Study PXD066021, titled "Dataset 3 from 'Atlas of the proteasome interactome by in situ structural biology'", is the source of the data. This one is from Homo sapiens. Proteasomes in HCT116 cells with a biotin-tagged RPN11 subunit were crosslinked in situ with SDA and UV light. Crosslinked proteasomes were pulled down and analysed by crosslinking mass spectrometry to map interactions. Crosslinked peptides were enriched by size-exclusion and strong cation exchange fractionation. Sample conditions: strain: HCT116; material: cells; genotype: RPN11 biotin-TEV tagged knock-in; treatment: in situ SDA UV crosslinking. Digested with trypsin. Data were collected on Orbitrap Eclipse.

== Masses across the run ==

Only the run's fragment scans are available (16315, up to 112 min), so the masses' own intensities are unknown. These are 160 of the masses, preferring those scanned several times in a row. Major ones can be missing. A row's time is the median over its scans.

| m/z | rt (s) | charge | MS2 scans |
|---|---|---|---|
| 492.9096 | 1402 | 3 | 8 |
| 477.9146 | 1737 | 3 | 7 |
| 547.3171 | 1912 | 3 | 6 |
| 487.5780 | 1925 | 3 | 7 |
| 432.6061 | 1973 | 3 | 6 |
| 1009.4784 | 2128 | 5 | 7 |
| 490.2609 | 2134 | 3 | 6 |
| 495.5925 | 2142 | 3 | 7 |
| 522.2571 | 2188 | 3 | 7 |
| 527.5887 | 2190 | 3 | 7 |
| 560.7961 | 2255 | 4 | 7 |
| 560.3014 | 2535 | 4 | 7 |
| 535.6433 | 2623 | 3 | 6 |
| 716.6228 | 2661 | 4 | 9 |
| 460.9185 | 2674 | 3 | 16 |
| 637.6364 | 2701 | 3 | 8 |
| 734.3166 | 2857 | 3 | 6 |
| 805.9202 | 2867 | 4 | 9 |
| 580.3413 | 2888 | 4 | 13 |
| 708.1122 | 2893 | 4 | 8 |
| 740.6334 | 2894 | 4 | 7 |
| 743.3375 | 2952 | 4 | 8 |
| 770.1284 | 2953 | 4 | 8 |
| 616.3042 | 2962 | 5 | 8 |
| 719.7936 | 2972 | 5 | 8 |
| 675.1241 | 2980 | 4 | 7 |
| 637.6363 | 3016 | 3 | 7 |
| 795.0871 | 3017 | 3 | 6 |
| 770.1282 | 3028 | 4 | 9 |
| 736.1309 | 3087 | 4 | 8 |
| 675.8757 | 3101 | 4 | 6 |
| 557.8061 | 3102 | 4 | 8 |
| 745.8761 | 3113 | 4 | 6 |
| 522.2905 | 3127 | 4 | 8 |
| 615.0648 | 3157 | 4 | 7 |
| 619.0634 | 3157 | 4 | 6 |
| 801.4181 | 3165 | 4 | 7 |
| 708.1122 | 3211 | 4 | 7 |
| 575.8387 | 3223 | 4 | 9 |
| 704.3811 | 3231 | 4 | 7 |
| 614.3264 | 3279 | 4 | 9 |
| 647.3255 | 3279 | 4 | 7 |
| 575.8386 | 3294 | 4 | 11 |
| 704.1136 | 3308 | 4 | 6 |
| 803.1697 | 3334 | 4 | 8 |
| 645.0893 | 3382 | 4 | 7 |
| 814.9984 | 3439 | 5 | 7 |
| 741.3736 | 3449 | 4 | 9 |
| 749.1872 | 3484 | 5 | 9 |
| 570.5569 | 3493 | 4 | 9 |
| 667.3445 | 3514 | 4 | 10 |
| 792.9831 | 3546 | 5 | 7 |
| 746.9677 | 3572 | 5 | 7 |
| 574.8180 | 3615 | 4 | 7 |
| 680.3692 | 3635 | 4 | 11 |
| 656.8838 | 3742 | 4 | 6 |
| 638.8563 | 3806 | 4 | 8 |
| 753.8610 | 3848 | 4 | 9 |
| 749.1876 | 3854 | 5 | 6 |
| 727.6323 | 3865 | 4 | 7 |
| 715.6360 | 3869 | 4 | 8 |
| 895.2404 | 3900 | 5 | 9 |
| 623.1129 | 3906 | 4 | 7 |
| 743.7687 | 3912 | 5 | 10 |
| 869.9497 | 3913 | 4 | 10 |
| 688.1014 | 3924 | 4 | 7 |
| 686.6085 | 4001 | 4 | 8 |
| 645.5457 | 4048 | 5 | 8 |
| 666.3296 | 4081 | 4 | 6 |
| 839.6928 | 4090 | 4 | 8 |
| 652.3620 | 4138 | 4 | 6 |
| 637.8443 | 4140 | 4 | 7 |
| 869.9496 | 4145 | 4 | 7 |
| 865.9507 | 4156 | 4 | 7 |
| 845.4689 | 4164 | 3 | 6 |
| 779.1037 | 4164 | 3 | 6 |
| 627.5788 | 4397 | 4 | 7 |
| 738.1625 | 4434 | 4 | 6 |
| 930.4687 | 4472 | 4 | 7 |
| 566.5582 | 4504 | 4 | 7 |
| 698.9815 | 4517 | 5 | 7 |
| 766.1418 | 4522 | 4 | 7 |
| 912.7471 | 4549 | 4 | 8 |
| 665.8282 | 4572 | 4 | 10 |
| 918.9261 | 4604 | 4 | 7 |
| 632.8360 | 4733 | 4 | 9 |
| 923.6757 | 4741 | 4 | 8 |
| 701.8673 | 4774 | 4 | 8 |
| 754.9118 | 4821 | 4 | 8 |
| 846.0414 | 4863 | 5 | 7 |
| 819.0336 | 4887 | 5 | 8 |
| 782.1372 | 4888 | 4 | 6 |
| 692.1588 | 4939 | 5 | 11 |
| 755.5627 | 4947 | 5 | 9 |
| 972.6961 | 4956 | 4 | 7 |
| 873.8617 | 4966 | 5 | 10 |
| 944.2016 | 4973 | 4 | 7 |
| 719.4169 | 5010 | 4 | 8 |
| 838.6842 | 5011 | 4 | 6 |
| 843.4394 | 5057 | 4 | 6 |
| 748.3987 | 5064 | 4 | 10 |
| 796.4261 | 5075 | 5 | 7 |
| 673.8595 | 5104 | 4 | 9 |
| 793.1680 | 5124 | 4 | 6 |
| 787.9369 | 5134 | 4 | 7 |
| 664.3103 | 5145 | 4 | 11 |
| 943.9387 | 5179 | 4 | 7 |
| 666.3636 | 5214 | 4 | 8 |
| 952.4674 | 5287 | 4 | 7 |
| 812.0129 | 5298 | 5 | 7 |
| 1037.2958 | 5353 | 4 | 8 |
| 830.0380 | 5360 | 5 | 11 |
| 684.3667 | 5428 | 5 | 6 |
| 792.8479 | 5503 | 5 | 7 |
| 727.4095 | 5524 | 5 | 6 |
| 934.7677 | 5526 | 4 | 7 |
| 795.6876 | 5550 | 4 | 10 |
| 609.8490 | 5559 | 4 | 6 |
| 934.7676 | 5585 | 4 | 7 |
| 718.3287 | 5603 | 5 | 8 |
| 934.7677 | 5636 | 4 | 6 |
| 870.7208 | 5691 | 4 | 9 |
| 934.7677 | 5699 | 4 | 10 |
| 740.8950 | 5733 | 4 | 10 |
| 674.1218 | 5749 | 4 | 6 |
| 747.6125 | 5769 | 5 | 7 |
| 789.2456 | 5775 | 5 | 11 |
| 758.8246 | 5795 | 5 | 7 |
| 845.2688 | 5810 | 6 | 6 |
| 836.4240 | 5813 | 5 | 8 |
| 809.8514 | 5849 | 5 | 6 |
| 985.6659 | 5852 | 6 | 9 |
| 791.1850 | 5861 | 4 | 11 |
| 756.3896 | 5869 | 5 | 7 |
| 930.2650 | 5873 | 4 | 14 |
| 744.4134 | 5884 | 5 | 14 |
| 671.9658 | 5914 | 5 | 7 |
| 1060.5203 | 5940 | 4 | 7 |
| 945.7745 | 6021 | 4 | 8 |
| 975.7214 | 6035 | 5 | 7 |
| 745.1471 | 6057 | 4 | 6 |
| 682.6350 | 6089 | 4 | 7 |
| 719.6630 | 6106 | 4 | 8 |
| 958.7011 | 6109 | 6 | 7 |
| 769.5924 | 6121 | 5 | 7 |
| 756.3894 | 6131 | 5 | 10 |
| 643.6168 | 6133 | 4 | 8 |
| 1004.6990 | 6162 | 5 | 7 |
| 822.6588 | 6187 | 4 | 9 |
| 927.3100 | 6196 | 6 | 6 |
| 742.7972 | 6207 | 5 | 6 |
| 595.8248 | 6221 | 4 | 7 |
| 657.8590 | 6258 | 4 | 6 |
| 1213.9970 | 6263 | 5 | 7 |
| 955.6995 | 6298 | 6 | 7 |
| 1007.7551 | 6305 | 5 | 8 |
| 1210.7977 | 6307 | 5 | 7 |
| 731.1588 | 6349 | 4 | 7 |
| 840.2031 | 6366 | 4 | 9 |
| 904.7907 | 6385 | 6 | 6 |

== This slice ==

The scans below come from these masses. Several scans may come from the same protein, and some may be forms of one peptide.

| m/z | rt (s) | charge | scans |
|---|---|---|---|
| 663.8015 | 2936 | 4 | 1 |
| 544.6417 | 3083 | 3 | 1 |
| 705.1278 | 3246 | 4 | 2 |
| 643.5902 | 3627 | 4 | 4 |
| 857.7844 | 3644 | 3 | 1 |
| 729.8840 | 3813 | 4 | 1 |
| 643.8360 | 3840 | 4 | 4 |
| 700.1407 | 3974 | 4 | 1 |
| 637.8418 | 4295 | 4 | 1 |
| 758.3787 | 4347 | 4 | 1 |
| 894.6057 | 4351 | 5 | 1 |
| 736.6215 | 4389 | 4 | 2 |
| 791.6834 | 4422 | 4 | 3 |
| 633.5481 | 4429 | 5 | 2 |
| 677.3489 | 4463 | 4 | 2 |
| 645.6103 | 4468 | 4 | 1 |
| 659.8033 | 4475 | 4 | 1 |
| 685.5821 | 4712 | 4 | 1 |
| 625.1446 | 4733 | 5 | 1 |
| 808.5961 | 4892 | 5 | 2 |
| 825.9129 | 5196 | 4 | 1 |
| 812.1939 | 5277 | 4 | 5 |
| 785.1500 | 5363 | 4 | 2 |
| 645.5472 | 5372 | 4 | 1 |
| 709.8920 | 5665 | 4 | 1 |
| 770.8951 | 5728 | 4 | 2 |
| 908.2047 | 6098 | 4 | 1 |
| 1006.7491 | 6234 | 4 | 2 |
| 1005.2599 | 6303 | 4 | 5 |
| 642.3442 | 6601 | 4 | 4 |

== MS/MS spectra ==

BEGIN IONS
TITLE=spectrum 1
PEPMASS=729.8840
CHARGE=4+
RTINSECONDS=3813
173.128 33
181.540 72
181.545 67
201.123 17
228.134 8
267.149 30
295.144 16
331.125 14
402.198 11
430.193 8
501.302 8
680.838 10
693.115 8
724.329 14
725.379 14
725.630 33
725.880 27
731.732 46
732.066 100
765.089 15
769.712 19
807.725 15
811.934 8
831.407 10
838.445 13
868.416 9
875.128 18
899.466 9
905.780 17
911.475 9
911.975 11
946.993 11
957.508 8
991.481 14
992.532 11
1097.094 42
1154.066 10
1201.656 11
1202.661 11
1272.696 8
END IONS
Candidates:
1. FFTDNVPALVQGFHAAPQDVKPNYLK 60%
2. other 40%
Fragment annotation: 267.149 a2; 295.144 b2; 331.125 internal TDN; 430.193 internal TDNV; 693.115 y25 4+; 724.329 b6; 725.379 parent-H2O 4+; 725.630 parent-NH3 4+; 725.880 parent-NH3 4+ iso1; 731.732 y20 3+; 732.066 y20 3+ iso1; 1097.094 y20 2+; 1201.656 y10; 1202.661 y10 iso1; 1272.696 y11

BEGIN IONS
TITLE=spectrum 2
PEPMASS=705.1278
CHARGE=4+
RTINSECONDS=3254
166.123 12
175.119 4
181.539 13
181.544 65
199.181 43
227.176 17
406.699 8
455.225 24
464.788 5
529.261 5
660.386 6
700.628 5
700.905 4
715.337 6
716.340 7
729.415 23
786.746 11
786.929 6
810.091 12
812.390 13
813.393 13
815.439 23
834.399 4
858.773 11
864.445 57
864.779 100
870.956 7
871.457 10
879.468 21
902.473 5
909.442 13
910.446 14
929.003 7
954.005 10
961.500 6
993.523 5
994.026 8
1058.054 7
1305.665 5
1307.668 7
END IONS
Candidates:
1. LIYADKQEVQGDGPFLDGINVTIRR 90%
Fragment annotation: 175.119 y1; 199.181 a2; 227.176 b2; 464.788 y8 2+; 700.628 parent-H2O 4+; 700.905 y12 2+; 729.415 y13 2+; 786.929 y14 2+; 810.091 y22 3+; 815.439 y15 2+; 864.445 y23 3+; 864.779 y23 3+ iso1; 870.956 y16-NH3 2+; 871.457 y16-NH3 2+ iso1; 879.468 y16 2+; 929.003 y17 2+; 961.500 b8; 993.523 y18 2+; 994.026 y18 2+ iso1

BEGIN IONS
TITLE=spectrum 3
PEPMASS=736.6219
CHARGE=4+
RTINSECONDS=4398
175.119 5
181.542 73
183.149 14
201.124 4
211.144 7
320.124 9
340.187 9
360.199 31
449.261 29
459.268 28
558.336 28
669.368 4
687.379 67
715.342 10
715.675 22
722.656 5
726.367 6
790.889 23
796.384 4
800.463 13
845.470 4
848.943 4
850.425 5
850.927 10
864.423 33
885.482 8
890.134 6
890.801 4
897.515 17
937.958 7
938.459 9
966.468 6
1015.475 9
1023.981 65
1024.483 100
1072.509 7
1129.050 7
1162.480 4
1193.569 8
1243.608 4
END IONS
Candidates:
1. SLFSHSLISIHDNEFFGDPIEVVGQR 99%
Fragment annotation: 175.119 y1; 183.149 internal PI-CO; 201.124 b2; 211.144 internal PI; 320.124 internal FGD; 340.187 internal PIE; 360.199 y3; 449.261 y8 2+; 459.268 y4; 558.336 y5; 669.368 y6-H2O; 687.379 y6; 715.342 b19 3+; 715.675 b19 3+ iso1; 726.367 b13 2+; 790.889 b14 2+; 800.463 y7; 864.423 b15 2+; 885.482 b8; 897.515 y8; 937.958 b16 2+; 938.459 b16 2+ iso1; 966.468 b17 2+; 1015.475 b18-NH3 2+; 1023.981 b18 2+; 1024.483 b18 2+ iso1; 1072.509 b19 2+; 1129.050 b20 2+; 1193.569 b21 2+

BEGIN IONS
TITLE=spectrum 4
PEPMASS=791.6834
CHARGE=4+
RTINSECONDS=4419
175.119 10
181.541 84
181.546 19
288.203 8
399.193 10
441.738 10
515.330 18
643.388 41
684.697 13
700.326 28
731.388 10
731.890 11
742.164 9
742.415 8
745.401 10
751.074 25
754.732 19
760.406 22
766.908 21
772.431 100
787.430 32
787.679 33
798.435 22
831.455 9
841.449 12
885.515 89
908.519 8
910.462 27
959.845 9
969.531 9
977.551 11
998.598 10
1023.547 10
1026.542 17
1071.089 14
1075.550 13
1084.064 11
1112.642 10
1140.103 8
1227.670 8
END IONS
Candidates:
1. AELRDDPIISTHLAKLYDNLLEQNLIR 99%
Fragment annotation: 175.119 y1; 288.203 y2; 399.193 b7 2+; 515.330 y4; 643.388 y5; 684.697 b18 3+; 700.326 b6; 731.388 b13 2+; 731.890 b13 2+ iso1; 760.406 b20 3+; 766.908 b14 2+; 772.431 y6; 787.430 parent-NH3 4+; 787.679 parent-NH3 4+ iso1; 885.515 y7; 908.519 y15 2+; 910.462 b8; 998.598 y8; 1023.547 b9; 1026.542 b18 2+; 1071.089 y18 2+; 1112.642 y9; 1140.103 b20 2+; 1227.670 y10

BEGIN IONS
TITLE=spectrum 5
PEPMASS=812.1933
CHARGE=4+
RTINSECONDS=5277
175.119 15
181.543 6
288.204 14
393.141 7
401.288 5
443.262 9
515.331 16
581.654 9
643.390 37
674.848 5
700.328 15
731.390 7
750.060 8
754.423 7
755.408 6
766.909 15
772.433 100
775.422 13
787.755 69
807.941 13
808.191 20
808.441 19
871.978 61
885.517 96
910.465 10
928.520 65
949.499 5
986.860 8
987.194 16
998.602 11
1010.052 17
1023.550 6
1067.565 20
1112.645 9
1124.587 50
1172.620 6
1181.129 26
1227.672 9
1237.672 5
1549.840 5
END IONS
Candidates: no reliable match

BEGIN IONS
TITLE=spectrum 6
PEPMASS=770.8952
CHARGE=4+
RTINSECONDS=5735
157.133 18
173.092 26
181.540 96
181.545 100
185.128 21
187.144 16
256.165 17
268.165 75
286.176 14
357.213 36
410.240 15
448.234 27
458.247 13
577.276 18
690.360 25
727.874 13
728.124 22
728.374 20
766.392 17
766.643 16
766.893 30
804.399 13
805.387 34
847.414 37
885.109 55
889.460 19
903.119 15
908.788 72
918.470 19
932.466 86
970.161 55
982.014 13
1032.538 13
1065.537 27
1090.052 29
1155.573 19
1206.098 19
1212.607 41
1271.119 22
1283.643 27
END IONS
Candidates:
1. ATLAALETMDTGKPFLHAFFIDLEGCIR 99%
Fragment annotation: 157.133 internal LA-CO; 173.092 b2; 185.128 internal LA; 256.165 internal LAA; 268.165 b3-H2O; 286.176 b3; 357.213 b4; 410.240 b5-H2O; 448.234 y4; 577.276 y5; 690.360 y6; 727.874 y26 4+; 728.124 y26 4+ iso1; 728.374 y26 4+ iso2; 766.392 parent-H2O 4+; 766.643 parent-NH3 4+; 766.893 parent-NH3 4+ iso1; 804.399 y21 3+; 805.387 y7; 847.414 y22 3+; 885.109 y23 3+; 889.460 y15 2+; 908.788 y24 3+; 918.470 y8; 932.466 y25 3+; 970.161 y26 3+; 982.014 y17 2+; 1032.538 y18 2+; 1065.537 y9; 1090.052 y19 2+; 1155.573 y20 2+; 1206.098 y21 2+; 1212.607 y10; 1283.643 y11

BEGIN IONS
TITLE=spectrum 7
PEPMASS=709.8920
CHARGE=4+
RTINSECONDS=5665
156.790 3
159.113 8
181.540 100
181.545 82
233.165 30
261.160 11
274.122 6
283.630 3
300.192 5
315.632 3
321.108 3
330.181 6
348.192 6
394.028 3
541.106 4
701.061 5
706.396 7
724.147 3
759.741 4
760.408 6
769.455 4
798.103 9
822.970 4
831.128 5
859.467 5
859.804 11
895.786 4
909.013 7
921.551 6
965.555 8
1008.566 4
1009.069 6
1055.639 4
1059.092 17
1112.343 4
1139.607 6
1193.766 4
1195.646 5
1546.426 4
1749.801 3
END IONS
Candidates:
1. FISVLC[Carbamidomethyl]TSLATMLHVELPHINLLSK 90%
Fragment annotation: 233.165 a2; 261.160 b2; 300.192 internal ISV; 330.181 b3-H2O; 348.192 b3; 706.396 y19 3+; 759.741 y20 3+; 859.467 y23 3+; 859.804 y23 3+ iso1; 921.551 y8; 1008.566 y18 2+; 1009.069 y18 2+ iso1; 1059.092 y19 2+; 1195.646 y21 2+

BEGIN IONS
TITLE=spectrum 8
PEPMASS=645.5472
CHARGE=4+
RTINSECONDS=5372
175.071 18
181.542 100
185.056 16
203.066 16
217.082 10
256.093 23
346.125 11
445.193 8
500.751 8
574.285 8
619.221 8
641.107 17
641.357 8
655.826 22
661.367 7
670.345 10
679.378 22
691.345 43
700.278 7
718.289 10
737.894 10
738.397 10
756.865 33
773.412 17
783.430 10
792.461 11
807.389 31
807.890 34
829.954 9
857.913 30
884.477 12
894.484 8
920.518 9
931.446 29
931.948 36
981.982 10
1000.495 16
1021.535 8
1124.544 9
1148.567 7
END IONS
Candidates:
1. DSASEEVFTTMASVCHTLMVQHR 99%
Fragment annotation: 175.071 a2; 185.056 b2-H2O; 203.066 b2; 217.082 internal SE; 256.093 b3-H2O; 346.125 internal SEE; 445.193 internal SEEV; 619.221 b6; 655.826 y11 2+; 670.345 y5; 691.345 y12 2+; 700.278 b7-H2O; 718.289 b7; 756.865 y13 2+; 783.430 y6; 807.389 y14 2+; 807.890 y14 2+ iso1; 857.913 y15 2+; 884.477 y7; 931.446 y16 2+; 931.948 y16 2+ iso1; 1021.535 y8; 1124.544 y9

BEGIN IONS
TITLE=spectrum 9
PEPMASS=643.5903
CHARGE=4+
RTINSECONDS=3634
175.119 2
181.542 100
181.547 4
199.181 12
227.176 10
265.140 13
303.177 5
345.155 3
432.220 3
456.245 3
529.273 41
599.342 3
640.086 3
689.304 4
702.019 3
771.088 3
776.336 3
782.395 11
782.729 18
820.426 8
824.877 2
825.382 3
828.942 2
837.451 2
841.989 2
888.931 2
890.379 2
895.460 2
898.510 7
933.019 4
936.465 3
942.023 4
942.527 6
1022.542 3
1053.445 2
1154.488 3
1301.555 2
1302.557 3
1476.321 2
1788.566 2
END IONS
Candidates:
1. ILLENVLKPLHFTYNSC[Carbamidomethyl]PEGAR 99%
Fragment annotation: 175.119 y1; 199.181 a2; 227.176 b2; 265.140 y5 2+; 303.177 y3; 345.155 y6 2+; 432.220 y4; 456.245 internal LENV; 529.273 y5; 599.342 b15 3+; 689.304 y6; 776.336 y7; 782.395 y20 3+; 782.729 y20 3+ iso1; 824.877 y14 2+; 825.382 y14 2+ iso1; 888.931 y15 2+; 890.379 y8; 898.510 b15 2+; 933.019 b16-H2O 2+; 936.465 y16-H2O 2+; 942.023 b16 2+; 942.527 b16 2+ iso1; 1053.445 y9; 1154.488 y10; 1301.555 y11; 1302.557 y11 iso1

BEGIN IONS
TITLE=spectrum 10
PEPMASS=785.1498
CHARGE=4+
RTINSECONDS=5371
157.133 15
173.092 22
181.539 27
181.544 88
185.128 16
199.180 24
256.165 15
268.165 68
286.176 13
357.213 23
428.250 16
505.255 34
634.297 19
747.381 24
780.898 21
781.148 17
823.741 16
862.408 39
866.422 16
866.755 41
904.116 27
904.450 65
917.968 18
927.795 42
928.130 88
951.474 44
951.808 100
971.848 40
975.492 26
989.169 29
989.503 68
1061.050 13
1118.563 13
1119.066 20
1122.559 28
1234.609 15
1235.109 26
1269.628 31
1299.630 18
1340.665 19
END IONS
Compared with scan 6, this peptide measures about 57.02 Da heavier. Shared peaks include scan 6's b2, b3 and b4. Moved by the same mass: that scan's y4 to 505.255, y5 to 634.297, y6 to 747.381, y7 to 862.408, y8 to 975.492.
Candidates:
1. ATLAALETMDTGKPFLHAFFIDLEGC[Carbamidomethyl]IR 99%
Fragment annotation: 157.133 internal LA-CO; 173.092 b2; 185.128 internal LA; 256.165 internal LAA; 268.165 b3-H2O; 286.176 b3; 357.213 b4; 428.250 b5; 505.255 y4; 634.297 y5; 747.381 y6; 780.898 parent-NH3 4+; 781.148 parent-NH3 4+ iso1; 862.408 y7; 866.422 y22 3+; 866.755 y22 3+ iso1; 904.116 y23 3+; 904.450 y23 3+ iso1; 917.968 y15 2+; 927.795 y24 3+; 928.130 y24 3+ iso1; 951.474 y25 3+; 951.808 y25 3+ iso1; 975.492 y8; 989.169 y26 3+; 989.503 y26 3+ iso1; 1061.050 y18 2+; 1118.563 y19 2+; 1119.066 y19 2+ iso1; 1122.559 y9; 1234.609 y21 2+; 1235.109 y21 2+ iso1; 1269.628 y10; 1340.665 y11

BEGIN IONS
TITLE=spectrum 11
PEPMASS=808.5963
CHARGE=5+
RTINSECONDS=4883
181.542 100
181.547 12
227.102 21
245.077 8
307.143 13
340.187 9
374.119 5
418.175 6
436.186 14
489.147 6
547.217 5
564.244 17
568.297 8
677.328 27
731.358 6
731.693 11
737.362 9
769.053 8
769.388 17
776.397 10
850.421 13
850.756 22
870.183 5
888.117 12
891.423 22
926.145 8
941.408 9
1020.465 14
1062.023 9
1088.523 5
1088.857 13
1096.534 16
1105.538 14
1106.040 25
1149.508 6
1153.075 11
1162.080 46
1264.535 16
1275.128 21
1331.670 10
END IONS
Candidates:
1. FDLHTSSHLDTLLEREDLSLPELLDEEDVLQEC[Carbamidomethyl]K 90%
Fragment annotation: 227.102 internal PE; 245.077 internal ED; 307.143 y2; 340.187 internal LPE; 374.119 internal DEE; 418.175 y3-H2O; 436.186 y3; 489.147 internal DEED; 547.217 y4-NH3; 564.244 y4; 568.297 internal PELLD; 677.328 y5; 737.362 b19 3+; 776.397 y6; 850.421 b22 3+; 850.756 b22 3+ iso1; 888.117 b23 3+; 891.423 y7; 1020.465 y8; 1062.023 b18 2+; 1088.523 b28 3+; 1088.857 b28 3+ iso1; 1096.534 b19-H2O 2+; 1105.538 b19 2+; 1106.040 b19 2+ iso1; 1149.508 y9; 1153.075 b20-H2O 2+; 1162.080 b20 2+; 1264.535 y10; 1275.128 b22 2+; 1331.670 b23 2+

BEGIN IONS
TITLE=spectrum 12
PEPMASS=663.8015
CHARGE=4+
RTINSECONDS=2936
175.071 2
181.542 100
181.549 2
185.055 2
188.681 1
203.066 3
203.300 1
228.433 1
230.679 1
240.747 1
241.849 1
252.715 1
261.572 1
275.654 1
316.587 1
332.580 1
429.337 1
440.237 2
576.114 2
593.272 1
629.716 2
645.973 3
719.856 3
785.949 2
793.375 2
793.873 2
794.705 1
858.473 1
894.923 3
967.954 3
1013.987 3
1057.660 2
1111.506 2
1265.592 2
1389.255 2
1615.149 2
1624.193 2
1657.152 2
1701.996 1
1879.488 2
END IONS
Relative to scan 8, this peptide measures about 73.02 Da heavier. The peaks in common include that scan's b2. Moved by the same mass, divided by the ion's charge: that scan's y13 2+ to 793.375, y16 2+ to 967.954.
Candidates:
1. DSASEEVFTTM[Oxidation]ASVC[Carbamidomethyl]HTLMVQHR 55%
2. other 45%
Fragment annotation: 175.071 a2; 185.055 b2-H2O; 203.066 b2; 440.237 y3; 719.856 y12 2+; 793.375 y13 2+; 793.873 y13 2+ iso1; 967.954 y16 2+

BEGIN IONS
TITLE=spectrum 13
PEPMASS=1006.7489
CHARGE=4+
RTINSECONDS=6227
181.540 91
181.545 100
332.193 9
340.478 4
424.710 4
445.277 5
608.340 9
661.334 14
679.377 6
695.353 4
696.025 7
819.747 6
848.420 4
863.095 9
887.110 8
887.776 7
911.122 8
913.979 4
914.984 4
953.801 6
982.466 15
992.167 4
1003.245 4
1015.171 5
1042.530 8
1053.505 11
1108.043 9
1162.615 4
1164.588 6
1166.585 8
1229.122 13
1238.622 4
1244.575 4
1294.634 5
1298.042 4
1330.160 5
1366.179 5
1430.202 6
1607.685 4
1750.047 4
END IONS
Candidates:
1. SLRPEAENNPGRPPPTLQEMIQMAAEIADGMAYLNAK 90%
Fragment annotation: 332.193 y3; 445.277 y4; 608.340 y5; 661.334 b12 2+; 679.377 y6; 695.353 b19 3+; 863.095 b23 3+; 913.979 b17 2+; 982.466 y9; 1042.530 b19 2+; 1053.505 y10; 1108.043 b20 2+; 1164.588 b21 2+; 1166.585 y11; 1294.634 y24-H2O 2+; 1430.202 y26 2+

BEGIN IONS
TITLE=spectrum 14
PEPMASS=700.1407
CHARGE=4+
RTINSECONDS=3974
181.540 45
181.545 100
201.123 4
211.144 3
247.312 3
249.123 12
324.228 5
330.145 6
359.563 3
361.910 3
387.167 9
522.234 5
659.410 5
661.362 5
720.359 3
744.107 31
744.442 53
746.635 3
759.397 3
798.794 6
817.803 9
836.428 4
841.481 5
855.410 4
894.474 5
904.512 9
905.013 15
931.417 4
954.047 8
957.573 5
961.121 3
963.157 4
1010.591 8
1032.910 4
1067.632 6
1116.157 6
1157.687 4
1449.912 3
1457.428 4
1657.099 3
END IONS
Candidates:
1. EFAGYPLLVPRPYHSLNAITVLQAK 90%
Fragment annotation: 201.123 y2-NH3; 249.123 a2; 324.228 internal PLL; 330.145 b3-H2O; 387.167 b4-H2O; 659.410 y6; 744.107 y20 3+; 744.442 y20 3+ iso1; 904.512 y16 2+; 905.013 y16 2+ iso1; 954.047 y17 2+; 957.573 y9; 1010.591 y18 2+; 1157.687 y11

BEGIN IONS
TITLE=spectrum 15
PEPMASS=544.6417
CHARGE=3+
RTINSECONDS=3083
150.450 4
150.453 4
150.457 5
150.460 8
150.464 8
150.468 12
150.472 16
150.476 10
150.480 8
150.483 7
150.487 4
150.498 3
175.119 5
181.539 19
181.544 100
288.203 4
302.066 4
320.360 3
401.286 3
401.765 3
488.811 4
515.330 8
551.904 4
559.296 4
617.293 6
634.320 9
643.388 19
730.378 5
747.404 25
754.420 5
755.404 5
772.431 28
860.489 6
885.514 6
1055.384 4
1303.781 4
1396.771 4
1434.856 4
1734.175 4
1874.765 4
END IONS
Candidates:
1. LLELQTFGTNNLLR 75%
2. other 25%
Fragment annotation: 175.119 y1; 288.203 y2; 401.286 y3; 515.330 y4

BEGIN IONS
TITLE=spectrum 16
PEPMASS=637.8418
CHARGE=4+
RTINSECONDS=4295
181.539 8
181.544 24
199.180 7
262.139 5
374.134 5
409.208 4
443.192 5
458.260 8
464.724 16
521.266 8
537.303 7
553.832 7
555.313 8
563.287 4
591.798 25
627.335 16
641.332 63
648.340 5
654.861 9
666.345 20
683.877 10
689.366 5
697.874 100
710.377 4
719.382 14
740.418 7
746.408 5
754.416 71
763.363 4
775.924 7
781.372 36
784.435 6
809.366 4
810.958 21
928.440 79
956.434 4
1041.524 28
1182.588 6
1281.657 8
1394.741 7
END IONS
Candidates:
1. KFHGILDQGEGVLIIFDE[Dehydrated]PPVDK 80%
2. KFHGILDQGEGVLIIFD[Dehydrated]EPPVDK 10%
Localization is not certain.
Fragment annotation, taking the likeliest candidate: 262.139 y2; 374.134 internal FDE[Dehydrated]; 409.208 internal PPVD; 458.260 y4; 464.724 y8 2+; 521.266 y9 2+; 537.303 y5-H2O; 555.313 y5; 563.287 b10 2+; 591.798 b11 2+; 641.332 b12 2+; 648.340 y6-H2O; 666.345 y6; 683.877 y12 2+; 689.366 b13-NH3 2+; 697.874 b13 2+; 754.416 b14 2+; 763.363 y7-H2O; 781.372 y7; 810.958 b15 2+; 928.440 y8; 1041.524 y9; 1182.588 b11; 1281.657 b12; 1394.741 b13

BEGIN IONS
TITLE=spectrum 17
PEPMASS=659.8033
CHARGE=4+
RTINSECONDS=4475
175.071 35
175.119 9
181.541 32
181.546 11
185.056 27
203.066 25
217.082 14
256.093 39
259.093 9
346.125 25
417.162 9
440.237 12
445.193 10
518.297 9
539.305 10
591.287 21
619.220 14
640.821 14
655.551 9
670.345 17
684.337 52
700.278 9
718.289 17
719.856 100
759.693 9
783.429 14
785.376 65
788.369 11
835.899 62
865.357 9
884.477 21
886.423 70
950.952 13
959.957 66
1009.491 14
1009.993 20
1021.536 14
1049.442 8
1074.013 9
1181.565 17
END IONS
Relative to scan 8, the neutral mass is about 57.02 Da heavier. Shared peaks include that scan's b2, b6, b7, y5, y6, y7 and y8. Moved by the same mass, divided by the ion's charge: scan 8's y9 to 1181.565, y11 2+ to 684.337, y12 2+ to 719.856, y13 2+ to 785.376, y14 2+ to 835.899.
Candidates:
1. DSASEEVFTTMASVC[Carbamidomethyl]HTLMVQHR 99%
Fragment annotation: 175.071 a2; 175.119 y1; 185.056 b2-H2O; 203.066 b2; 217.082 internal SE; 256.093 b3-H2O; 259.093 internal EE; 346.125 internal SEE; 417.162 internal ASEE; 440.237 y3; 445.193 internal SEEV; 539.305 y4; 591.287 y9 2+; 619.220 b6; 640.821 y10 2+; 655.551 parent-NH3 4+; 670.345 y5; 684.337 y11 2+; 700.278 b7-H2O; 718.289 b7; 719.856 y12 2+; 783.429 y6; 785.376 y13 2+; 788.369 y20 3+; 835.899 y14 2+; 865.357 b8; 884.477 y7; 886.423 y15 2+; 950.952 y16-H2O 2+; 959.957 y16 2+; 1009.491 y17 2+; 1009.993 y17 2+ iso1; 1021.536 y8; 1049.442 b19 2+; 1074.013 y18 2+; 1181.565 y9

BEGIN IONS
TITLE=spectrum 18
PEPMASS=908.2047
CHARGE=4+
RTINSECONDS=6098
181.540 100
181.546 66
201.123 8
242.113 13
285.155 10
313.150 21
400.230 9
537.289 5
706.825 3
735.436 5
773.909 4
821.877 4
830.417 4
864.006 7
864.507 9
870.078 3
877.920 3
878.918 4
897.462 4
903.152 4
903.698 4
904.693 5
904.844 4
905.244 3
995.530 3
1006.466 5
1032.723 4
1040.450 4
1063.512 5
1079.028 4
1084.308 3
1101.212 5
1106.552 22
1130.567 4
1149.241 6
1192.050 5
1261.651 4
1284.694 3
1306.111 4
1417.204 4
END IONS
Candidates:
1. SPGAPGPLTLKEVEELEQLTQQLMQDMEHPQR 90%
Fragment annotation: 242.113 b3; 285.155 a4; 313.150 b4; 400.230 y3; 537.289 y4; 706.825 y11 2+; 877.920 y14 2+; 903.698 parent-H2O 4+; 1006.466 y16 2+; 1040.450 y8; 1106.552 y28 3+; 1149.241 y30 3+; 1192.050 y19 2+; 1306.111 y21 2+; 1417.204 b26 2+

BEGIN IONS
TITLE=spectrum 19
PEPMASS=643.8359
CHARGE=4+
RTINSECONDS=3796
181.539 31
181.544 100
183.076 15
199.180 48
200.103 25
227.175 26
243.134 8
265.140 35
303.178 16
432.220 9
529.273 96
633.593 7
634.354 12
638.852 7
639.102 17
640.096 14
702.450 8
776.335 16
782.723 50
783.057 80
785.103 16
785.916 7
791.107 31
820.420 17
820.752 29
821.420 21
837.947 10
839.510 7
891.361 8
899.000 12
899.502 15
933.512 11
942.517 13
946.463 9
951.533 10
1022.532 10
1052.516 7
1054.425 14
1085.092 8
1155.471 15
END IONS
Compared with scan 9, this peptide measures about 0.98 Da heavier. Shared peaks include that scan's b2, y3, y4, y5, y5 2+ and y7. Shifted by that mass, divided by the ion's charge: that scan's b15 2+ to 899.000, b16 2+ to 942.517, y8 to 891.361, y9 to 1054.425, y10 to 1155.471.
Candidates:
1. ILLENVLKPLHFTYN[Deamidated]SC[Carbamidomethyl]PEGAR 99%
Fragment annotation: 199.180 a2; 227.175 b2; 243.134 internal LE; 265.140 y5 2+; 303.178 y3; 432.220 y4; 529.273 y5; 776.335 y7; 782.723 y20 3+; 783.057 y20 3+ iso1; 820.420 y21 3+; 820.752 y21 3+ iso1; 891.361 y8; 899.000 b15 2+; 899.502 b15 2+ iso1; 933.512 b16-H2O 2+; 942.517 b16 2+; 1022.532 b17 2+; 1052.516 y18 2+; 1054.425 y9; 1155.471 y10

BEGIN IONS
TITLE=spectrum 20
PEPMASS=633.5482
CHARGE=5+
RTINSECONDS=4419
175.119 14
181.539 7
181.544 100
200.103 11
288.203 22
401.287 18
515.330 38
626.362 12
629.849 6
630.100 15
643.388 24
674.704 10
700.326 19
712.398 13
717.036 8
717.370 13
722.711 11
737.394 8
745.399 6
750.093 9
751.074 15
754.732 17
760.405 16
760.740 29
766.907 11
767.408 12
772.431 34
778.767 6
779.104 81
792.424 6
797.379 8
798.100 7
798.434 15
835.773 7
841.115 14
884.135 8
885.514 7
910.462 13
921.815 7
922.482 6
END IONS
Same neutral mass as scan 4, at another charge and at about the same time. Shared peaks include that scan's b14 2+, b20 3+, y1, y2, y4, y5, y6 and y7.
Candidates:
1. AELRDDPIISTHLAKLYDNLLEQNLIR 90%
Fragment annotation: 175.119 y1; 288.203 y2; 401.287 y3; 515.330 y4; 626.362 y5-NH3; 643.388 y5; 700.326 b6; 722.711 b19 3+; 760.405 b20 3+; 760.740 b20 3+ iso1; 766.907 b14 2+; 767.408 b14 2+ iso1; 772.431 y6; 797.379 b7; 798.100 b21 3+; 798.434 b21 3+ iso1; 841.115 b22 3+; 885.514 y7; 910.462 b8; 921.815 b24 3+

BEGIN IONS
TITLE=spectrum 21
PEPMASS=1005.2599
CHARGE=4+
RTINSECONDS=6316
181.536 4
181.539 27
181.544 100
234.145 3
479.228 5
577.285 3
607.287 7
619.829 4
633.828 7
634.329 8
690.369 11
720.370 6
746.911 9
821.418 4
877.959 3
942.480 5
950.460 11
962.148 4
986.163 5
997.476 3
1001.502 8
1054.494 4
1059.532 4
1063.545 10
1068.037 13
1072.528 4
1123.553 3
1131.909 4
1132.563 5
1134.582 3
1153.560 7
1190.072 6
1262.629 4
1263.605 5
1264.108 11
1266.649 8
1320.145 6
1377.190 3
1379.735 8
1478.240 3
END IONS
Candidates:
1. FHGILDQGEGVLIIFDEPPVDKTYEAALETIQNMSK 90%
Fragment annotation: 234.145 y2; 479.228 y4; 577.285 b11 2+; 607.287 y5; 633.828 b12 2+; 634.329 b12 2+ iso1; 690.369 b13 2+; 720.370 y6; 746.911 b14 2+; 821.418 y7; 877.959 b16 2+; 942.480 b17 2+; 950.460 y8; 962.148 b26 3+; 997.476 b9; 1054.494 b10; 1059.532 y19-NH3 2+; 1063.545 y9; 1068.037 y19 2+; 1123.553 y20-H2O 2+; 1132.563 y20 2+; 1134.582 y10; 1153.560 b11; 1190.072 y21 2+; 1263.605 y22 2+; 1264.108 y22 2+ iso1; 1266.649 b12; 1320.145 y23 2+; 1379.735 b13; 1478.240 b27 2+

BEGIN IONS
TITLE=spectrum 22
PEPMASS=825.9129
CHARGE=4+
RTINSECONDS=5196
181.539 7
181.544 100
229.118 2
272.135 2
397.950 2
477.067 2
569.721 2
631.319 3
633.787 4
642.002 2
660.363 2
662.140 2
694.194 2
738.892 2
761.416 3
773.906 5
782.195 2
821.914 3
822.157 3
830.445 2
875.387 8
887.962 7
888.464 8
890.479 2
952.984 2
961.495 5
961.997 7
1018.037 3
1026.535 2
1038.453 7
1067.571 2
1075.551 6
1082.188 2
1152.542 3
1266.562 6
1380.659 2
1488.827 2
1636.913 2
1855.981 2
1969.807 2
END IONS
Candidates:
1. DRYPVEDYLDLFDLAAHQIHQGLQASSAK 90%
Fragment annotation: 272.135 b2; 631.319 b5; 633.787 b10 2+; 761.416 y8; 773.906 y15 2+; 830.445 y16 2+; 875.387 b7; 887.962 y17 2+; 888.464 y17 2+ iso1; 952.984 y18-NH3 2+; 961.495 y18 2+; 961.997 y18 2+ iso1; 1018.037 y19 2+; 1026.535 y10; 1038.453 b8; 1075.551 y20 2+; 1266.562 b10

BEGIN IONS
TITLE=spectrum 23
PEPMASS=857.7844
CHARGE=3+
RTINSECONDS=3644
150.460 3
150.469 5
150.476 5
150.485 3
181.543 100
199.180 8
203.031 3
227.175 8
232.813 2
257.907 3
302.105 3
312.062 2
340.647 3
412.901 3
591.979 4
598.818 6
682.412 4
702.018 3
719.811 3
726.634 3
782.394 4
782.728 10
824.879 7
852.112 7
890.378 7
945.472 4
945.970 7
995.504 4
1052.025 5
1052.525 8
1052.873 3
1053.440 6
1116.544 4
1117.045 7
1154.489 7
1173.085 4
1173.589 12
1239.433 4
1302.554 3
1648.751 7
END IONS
Same neutral mass as scan 9, at another charge and at about the same time. Shared peaks include that scan's b2, y8, y9, y10, y14 2+ and y20 3+.
Candidates:
1. ILLENVLKPLHFTYNSC[Carbamidomethyl]PEGAR 90%
Fragment annotation: 199.180 a2; 227.175 b2; 682.412 b6; 719.811 y12 2+; 782.394 y20 3+; 782.728 y20 3+ iso1; 824.879 y14 2+; 852.112 parent-NH3 3+; 890.378 y8; 945.472 y16 2+; 945.970 y16 2+ iso1; 1052.025 y18 2+; 1052.525 y18 2+ iso1; 1053.440 y9; 1116.544 y19 2+; 1117.045 y19 2+ iso1; 1154.489 y10; 1173.085 y20 2+; 1648.751 y14

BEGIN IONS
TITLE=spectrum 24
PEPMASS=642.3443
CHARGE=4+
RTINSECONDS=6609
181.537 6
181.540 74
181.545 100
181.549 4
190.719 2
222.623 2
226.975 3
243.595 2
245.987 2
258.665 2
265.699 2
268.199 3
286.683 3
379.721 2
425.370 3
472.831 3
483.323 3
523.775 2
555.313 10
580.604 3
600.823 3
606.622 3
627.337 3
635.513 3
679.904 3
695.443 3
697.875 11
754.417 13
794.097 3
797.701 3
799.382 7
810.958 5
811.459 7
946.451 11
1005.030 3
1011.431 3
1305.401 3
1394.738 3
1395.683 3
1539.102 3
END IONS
Candidates:
1. KFHGILDQGEGVLIIFDEPPVDK 90%
Fragment annotation: 555.313 y5; 697.875 b13 2+; 754.417 b14 2+; 799.382 y7; 810.958 b15 2+; 811.459 b15 2+ iso1; 946.451 y8; 1394.738 b13

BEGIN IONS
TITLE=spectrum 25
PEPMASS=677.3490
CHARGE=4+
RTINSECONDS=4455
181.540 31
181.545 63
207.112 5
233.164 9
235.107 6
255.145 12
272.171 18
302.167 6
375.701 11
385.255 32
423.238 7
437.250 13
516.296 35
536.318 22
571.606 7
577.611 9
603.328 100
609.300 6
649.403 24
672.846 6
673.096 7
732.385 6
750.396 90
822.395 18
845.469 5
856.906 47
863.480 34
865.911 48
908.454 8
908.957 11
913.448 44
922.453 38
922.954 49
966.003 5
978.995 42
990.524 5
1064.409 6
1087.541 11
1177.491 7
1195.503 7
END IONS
Candidates:
1. SVIHVLPDEVEHC[Carbamidomethyl]QSILFSMLPR 99%
Fragment annotation: 207.112 internal FS-CO; 235.107 internal FS; 255.145 y2-NH3; 272.171 y2; 302.167 y5 2+; 375.701 y6 2+; 385.255 y3; 423.238 y7-H2O 2+; 437.250 b4; 516.296 y4; 536.318 b5; 577.611 b15 3+; 603.328 y5; 649.403 b6; 672.846 parent-H2O 4+; 673.096 parent-NH3 4+; 732.385 y6-H2O; 750.396 y6; 822.395 b14 2+; 845.469 y7-H2O; 856.906 b15-H2O 2+; 863.480 y7; 865.911 b15 2+; 913.448 b16-H2O 2+; 922.453 b16 2+; 922.954 b16 2+ iso1; 978.995 b17 2+; 990.524 b9; 1087.541 b19-NH3 2+

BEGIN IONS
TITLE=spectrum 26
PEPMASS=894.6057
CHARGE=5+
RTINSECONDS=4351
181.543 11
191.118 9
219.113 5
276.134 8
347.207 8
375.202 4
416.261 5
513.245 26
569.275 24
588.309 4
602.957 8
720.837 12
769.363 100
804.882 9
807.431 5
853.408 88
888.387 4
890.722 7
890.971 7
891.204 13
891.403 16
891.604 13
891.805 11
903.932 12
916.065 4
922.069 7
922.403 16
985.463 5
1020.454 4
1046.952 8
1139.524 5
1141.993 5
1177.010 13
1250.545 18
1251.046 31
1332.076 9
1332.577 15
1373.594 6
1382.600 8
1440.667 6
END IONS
Candidates:
1. AFGVTDEGFSVC[Carbamidomethyl]C[Carbamidomethyl]HIHGFAPYFYTPAPPGFGPEHMGDLQR 90%
Fragment annotation: 191.118 a2; 219.113 b2; 276.134 b3; 347.207 a4; 375.202 b4; 416.261 y3; 513.245 y14 3+; 569.275 y16 3+; 588.309 y5; 602.957 y17 3+; 720.837 y13 2+; 769.363 y14 2+; 804.882 y15 2+; 853.408 y16 2+; 888.387 b23 3+; 891.204 parent-NH3 5+; 891.403 parent-NH3 5+ iso1; 891.604 parent-NH3 5+ iso2; 891.805 parent-NH3 5+ iso3; 903.932 y17 2+; 922.069 b24 3+; 922.403 b24 3+ iso1; 1046.952 b19 2+; 1139.524 y10; 1177.010 b21 2+; 1250.545 b22 2+; 1251.046 b22 2+ iso1; 1332.076 b23 2+; 1332.577 b23 2+ iso1; 1373.594 b24-H2O 2+; 1382.600 b24 2+; 1440.667 y13

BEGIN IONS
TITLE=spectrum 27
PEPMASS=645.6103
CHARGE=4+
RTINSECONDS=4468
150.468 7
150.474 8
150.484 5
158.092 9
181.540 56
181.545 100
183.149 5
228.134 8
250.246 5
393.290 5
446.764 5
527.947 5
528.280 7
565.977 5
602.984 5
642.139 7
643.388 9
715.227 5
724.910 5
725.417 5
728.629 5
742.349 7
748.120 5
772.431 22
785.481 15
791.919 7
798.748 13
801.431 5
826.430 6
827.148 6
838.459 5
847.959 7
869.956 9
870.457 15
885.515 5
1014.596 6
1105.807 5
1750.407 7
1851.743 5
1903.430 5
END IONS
Relative to scan 4, this peptide measures about 584.29 Da lighter. The peaks in common include that scan's y5, y6 and y7. Shifted by that mass, divided by the ion's charge: scan 4's b20 2+ to 847.959 (b15 2+ here).
Candidates:
1. DPIISTHLAKLYDNLLEQNLIR 60%
2. other 40%
Fragment annotation: 158.092 y1-NH3; 527.947 b14 3+; 528.280 b14 3+ iso1; 643.388 y5; 772.431 y6; 847.959 b15 2+; 885.515 y7

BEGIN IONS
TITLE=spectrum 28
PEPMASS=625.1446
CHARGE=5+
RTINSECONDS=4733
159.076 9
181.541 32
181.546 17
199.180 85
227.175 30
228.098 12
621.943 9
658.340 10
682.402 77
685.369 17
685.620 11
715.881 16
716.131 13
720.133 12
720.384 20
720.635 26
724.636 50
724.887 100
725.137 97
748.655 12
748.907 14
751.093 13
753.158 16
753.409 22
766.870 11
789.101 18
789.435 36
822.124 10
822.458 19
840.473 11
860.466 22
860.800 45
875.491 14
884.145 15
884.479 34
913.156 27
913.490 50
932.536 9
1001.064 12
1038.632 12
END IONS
Candidates:
1. LLGTSADVDIHHLASLDPEVYKNLLFLK 90%
Fragment annotation: 199.180 a2; 227.175 b2; 658.340 b7; 682.402 y11 2+; 789.101 y20 3+; 789.435 y20 3+ iso1; 822.124 y21 3+; 822.458 y21 3+ iso1; 860.466 y22 3+; 860.800 y22 3+ iso1; 875.491 y15 2+; 884.145 y23 3+; 884.479 y23 3+ iso1; 913.156 y24 3+; 913.490 y24 3+ iso1; 1038.632 y8

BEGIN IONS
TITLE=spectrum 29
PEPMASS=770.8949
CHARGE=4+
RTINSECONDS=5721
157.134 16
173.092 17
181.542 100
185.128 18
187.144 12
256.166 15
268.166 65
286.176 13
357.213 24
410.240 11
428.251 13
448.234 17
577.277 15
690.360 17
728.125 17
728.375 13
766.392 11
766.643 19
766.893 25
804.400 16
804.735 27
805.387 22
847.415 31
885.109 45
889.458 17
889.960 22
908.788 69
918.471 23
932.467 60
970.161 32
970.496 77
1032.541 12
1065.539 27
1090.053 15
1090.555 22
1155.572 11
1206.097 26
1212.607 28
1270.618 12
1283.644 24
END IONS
The same precursor as scan 6 and at about the same time. Shared peaks include that scan's y20 2+, y21 2+, y21 3+, y22 3+, y23 3+, y24 3+, y25 3+ and y26 3+.
Candidates:
1. ATLAALETMDTGKPFLHAFFIDLEGCIR 99%
Fragment annotation: 157.134 internal LA-CO; 173.092 b2; 185.128 internal LA; 256.166 internal LAA; 268.166 b3-H2O; 286.176 b3; 357.213 b4; 410.240 b5-H2O; 428.251 b5; 448.234 y4; 577.277 y5; 690.360 y6; 766.392 parent-H2O 4+; 766.643 parent-NH3 4+; 766.893 parent-NH3 4+ iso1; 804.400 y21 3+; 804.735 y21 3+ iso1; 805.387 y7; 847.415 y22 3+; 885.109 y23 3+; 889.458 y15 2+; 889.960 y15 2+ iso1; 908.788 y24 3+; 918.471 y8; 932.467 y25 3+; 970.161 y26 3+; 970.496 y26 3+ iso1; 1032.541 y18 2+; 1065.539 y9; 1090.053 y19 2+; 1090.555 y19 2+ iso1; 1155.572 y20 2+; 1206.097 y21 2+; 1212.607 y10; 1270.618 y22 2+; 1283.644 y11

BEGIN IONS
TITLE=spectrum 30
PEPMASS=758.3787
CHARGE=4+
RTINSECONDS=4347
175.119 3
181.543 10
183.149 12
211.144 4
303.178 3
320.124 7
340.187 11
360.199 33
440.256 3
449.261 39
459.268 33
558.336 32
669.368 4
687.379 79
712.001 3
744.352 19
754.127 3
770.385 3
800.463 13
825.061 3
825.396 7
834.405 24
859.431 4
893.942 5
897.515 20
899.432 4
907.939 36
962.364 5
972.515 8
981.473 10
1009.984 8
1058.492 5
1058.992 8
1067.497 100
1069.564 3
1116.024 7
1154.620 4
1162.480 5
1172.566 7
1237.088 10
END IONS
Relative to scan 3, the neutral mass is about 87.03 Da heavier. The peaks in common include scan 3's y1, y3, y4, y5, y6, y7, y8 and y8 2+. Shifted by that mass, divided by the ion's charge: that scan's b8 to 972.515 (b9 here), b14 2+ to 834.405 (b15 2+ here), b15 2+ to 907.939 (b16 2+ here), b16 2+ to 981.473 (b17 2+ here), b17 2+ to 1009.984 (b18 2+ here).
Candidates:
1. SSLFSHSLISIHDNEFFGDPIEVVGQR 99%
Fragment annotation: 175.119 y1; 183.149 internal PI-CO; 211.144 internal PI; 303.178 y2; 320.124 internal FGD; 340.187 internal PIE; 360.199 y3; 440.256 y8-H2O 2+; 449.261 y8 2+; 459.268 y4; 558.336 y5; 669.368 y6-H2O; 687.379 y6; 712.001 b19 3+; 744.352 b20 3+; 754.127 parent-NH3 4+; 800.463 y7; 825.061 b22 3+; 825.396 b15-H2O 2+; 834.405 b15 2+; 859.431 b8; 897.515 y8; 899.432 b16-NH3 2+; 907.939 b16 2+; 972.515 b9; 981.473 b17 2+; 1009.984 b18 2+; 1058.492 b19-H2O 2+; 1058.992 b19-NH3 2+; 1067.497 b19 2+; 1069.564 y10; 1116.024 b20 2+; 1154.620 b11-H2O; 1172.566 b21 2+; 1237.088 b22 2+

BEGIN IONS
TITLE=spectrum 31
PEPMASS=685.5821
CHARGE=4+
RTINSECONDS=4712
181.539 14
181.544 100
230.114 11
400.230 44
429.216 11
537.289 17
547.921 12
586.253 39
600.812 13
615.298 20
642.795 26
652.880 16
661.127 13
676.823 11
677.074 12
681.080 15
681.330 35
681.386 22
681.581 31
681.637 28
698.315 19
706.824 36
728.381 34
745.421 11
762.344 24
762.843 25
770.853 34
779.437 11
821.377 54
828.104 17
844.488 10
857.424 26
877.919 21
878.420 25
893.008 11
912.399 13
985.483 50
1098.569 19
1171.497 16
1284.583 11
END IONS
Relative to scan 18, this peptide measures about 890.49 Da lighter. Shared peaks include scan 18's y3, y4, y11 2+ and y14 2+.
Candidates:
1. KEVEELEQLTQQLMQDMEHPQR 99%
Fragment annotation: 230.114 internal TQ; 400.230 y3; 429.216 b7 2+; 537.289 y4; 547.921 y13 3+; 586.253 y9 2+; 615.298 b5; 642.795 y10 2+; 681.080 parent-H2O 4+; 681.330 parent-NH3 4+; 681.581 parent-NH3 4+ iso1; 698.315 y11-NH3 2+; 706.824 y11 2+; 728.381 b6; 762.344 y12-NH3 2+; 762.843 y12-NH3 2+ iso1; 770.853 y12 2+; 821.377 y13 2+; 857.424 b7; 877.919 y14 2+; 878.420 y14 2+ iso1; 912.399 y7; 985.483 b8; 1098.569 b9; 1171.497 y9; 1284.583 y10

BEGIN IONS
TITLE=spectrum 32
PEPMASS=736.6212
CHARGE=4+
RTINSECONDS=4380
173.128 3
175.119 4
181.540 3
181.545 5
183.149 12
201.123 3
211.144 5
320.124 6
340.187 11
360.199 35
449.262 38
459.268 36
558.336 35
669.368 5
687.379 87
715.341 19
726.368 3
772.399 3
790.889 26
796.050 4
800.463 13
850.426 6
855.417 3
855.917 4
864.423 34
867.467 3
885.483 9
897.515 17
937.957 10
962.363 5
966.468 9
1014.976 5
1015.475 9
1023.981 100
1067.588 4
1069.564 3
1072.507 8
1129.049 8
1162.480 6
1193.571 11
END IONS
Same precursor as scan 3 and at about the same time. The peaks in common include scan 3's y1, y3, y4, y5, y6, y7, y8 and y8 2+.
Candidates:
1. SLFSHSLISIHDNEFFGDPIEVVGQR 99%
Fragment annotation: 173.128 a2; 175.119 y1; 183.149 internal PI-CO; 201.123 b2; 211.144 internal PI; 320.124 internal FGD; 340.187 internal PIE; 360.199 y3; 449.262 y8 2+; 459.268 y4; 558.336 y5; 669.368 y6-H2O; 687.379 y6; 715.341 b19 3+; 726.368 b13 2+; 772.399 b7; 790.889 b14 2+; 796.050 b21 3+; 800.463 y7; 855.417 b15-H2O 2+; 855.917 b15-NH3 2+; 864.423 b15 2+; 867.467 b8-H2O; 885.483 b8; 897.515 y8; 937.957 b16 2+; 966.468 b17 2+; 1014.976 b18-H2O 2+; 1015.475 b18-NH3 2+; 1023.981 b18 2+; 1067.588 b10-H2O; 1069.564 y10; 1072.507 b19 2+; 1129.049 b20 2+; 1193.571 b21 2+

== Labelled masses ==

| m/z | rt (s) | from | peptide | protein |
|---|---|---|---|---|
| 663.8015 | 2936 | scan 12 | DSASEEVFTTM[Oxidation]ASVC[Carbamidomethyl]HTLMVQHR (uncertain) | UBE3C, if the peptide is right |
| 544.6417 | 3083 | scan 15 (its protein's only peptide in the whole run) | LLELQTFGTNNLLR (uncertain) | LETM2, if the peptide is right (rests on one peptide) |
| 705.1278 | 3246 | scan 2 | LIYADKQEVQGDGPFLDGINVTIRR | UBE3C |
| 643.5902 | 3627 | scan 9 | ILLENVLKPLHFTYNSC[Carbamidomethyl]PEGAR | UBE3C |
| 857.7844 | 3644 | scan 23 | ILLENVLKPLHFTYNSC[Carbamidomethyl]PEGAR | UBE3C |
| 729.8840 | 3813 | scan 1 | FFTDNVPALVQGFHAAPQDVKPNYLK (uncertain) | MMS19, if the peptide is right |
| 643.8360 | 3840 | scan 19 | ILLENVLKPLHFTYN[Deamidated]SC[Carbamidomethyl]PEGAR | UBE3C |
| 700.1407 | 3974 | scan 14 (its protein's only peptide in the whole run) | EFAGYPLLVPRPYHSLNAITVLQAK | ELFN2 (rests on one peptide) |
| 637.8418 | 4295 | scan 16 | KFHGILDQGEGVLIIFDE[Dehydrated]PPVDK (site uncertain) | PSMD11 |
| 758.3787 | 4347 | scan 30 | SSLFSHSLISIHDNEFFGDPIEVVGQR | UBE3C |
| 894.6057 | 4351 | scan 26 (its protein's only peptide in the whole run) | AFGVTDEGFSVC[Carbamidomethyl]C[Carbamidomethyl]HIHGFAPYFYTPAPPGFGPEHMGDLQR | POLD1 (rests on one peptide) |
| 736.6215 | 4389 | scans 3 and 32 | SLFSHSLISIHDNEFFGDPIEVVGQR | UBE3C |
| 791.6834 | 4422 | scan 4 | AELRDDPIISTHLAKLYDNLLEQNLIR | PSMD11 |
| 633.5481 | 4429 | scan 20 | AELRDDPIISTHLAKLYDNLLEQNLIR | PSMD11 |
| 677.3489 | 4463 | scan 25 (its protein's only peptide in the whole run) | SVIHVLPDEVEHC[Carbamidomethyl]QSILFSMLPR | PHKA2 (rests on one peptide) |
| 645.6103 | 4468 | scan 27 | DPIISTHLAKLYDNLLEQNLIR (uncertain) | PSMD11, if the peptide is right |
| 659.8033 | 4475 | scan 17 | DSASEEVFTTMASVC[Carbamidomethyl]HTLMVQHR | UBE3C |
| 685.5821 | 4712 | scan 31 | KEVEELEQLTQQLMQDMEHPQR | ZYX |
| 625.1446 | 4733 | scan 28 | LLGTSADVDIHHLASLDPEVYKNLLFLK | UBE3C |
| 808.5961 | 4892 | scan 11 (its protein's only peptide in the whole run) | FDLHTSSHLDTLLEREDLSLPELLDEEDVLQEC[Carbamidomethyl]K | PPP6R1 (rests on one peptide) |
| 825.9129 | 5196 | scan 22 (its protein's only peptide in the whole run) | DRYPVEDYLDLFDLAAHQIHQGLQASSAK | CHST15 (rests on one peptide) |
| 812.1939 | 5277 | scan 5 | unknown | - |
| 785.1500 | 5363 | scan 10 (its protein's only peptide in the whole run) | ATLAALETMDTGKPFLHAFFIDLEGC[Carbamidomethyl]IR | ALDH1A3 (rests on one peptide) |
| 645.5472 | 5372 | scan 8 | DSASEEVFTTMASVCHTLMVQHR | UBE3C |
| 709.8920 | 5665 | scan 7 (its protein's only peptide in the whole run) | FISVLC[Carbamidomethyl]TSLATMLHVELPHINLLSK | GPN2 (rests on one peptide) |
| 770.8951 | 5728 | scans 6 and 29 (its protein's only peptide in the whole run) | ATLAALETMDTGKPFLHAFFIDLEGCIR | ALDH1A3 (rests on one peptide) |
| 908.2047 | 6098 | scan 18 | SPGAPGPLTLKEVEELEQLTQQLMQDMEHPQR | ZYX |
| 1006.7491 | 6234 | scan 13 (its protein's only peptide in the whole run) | SLRPEAENNPGRPPPTLQEMIQMAAEIADGMAYLNAK | INSR (rests on one peptide) |
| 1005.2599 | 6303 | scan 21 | FHGILDQGEGVLIIFDEPPVDKTYEAALETIQNMSK | PSMD11 |
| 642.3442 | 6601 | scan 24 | KFHGILDQGEGVLIIFDEPPVDK | PSMD11 |

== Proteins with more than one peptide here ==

- Scans 2, 3, 8, 9, 17, 19, 23, 28, 30 and 32: 6 peptides of Ubiquitin-protein ligase E3C (UBE3C, Q15386). These scans cover residues 236-257, 415-437, 504-530, 705-729 and 847-874 of its 1083 residues. Scan 12 may belong here too.
- Scans 4, 16, 20, 21 and 24: 3 peptides of 26S proteasome non-ATPase regulatory subunit 11 (PSMD11, O00231). These scans cover residues 311-337 and 373-409 of its 422 residues. Scan 27 may belong here too.
- Scans 18 and 31: 2 peptides of Zyxin (ZYX, Q15942). These scans cover residues 344-375 of its 572 residues.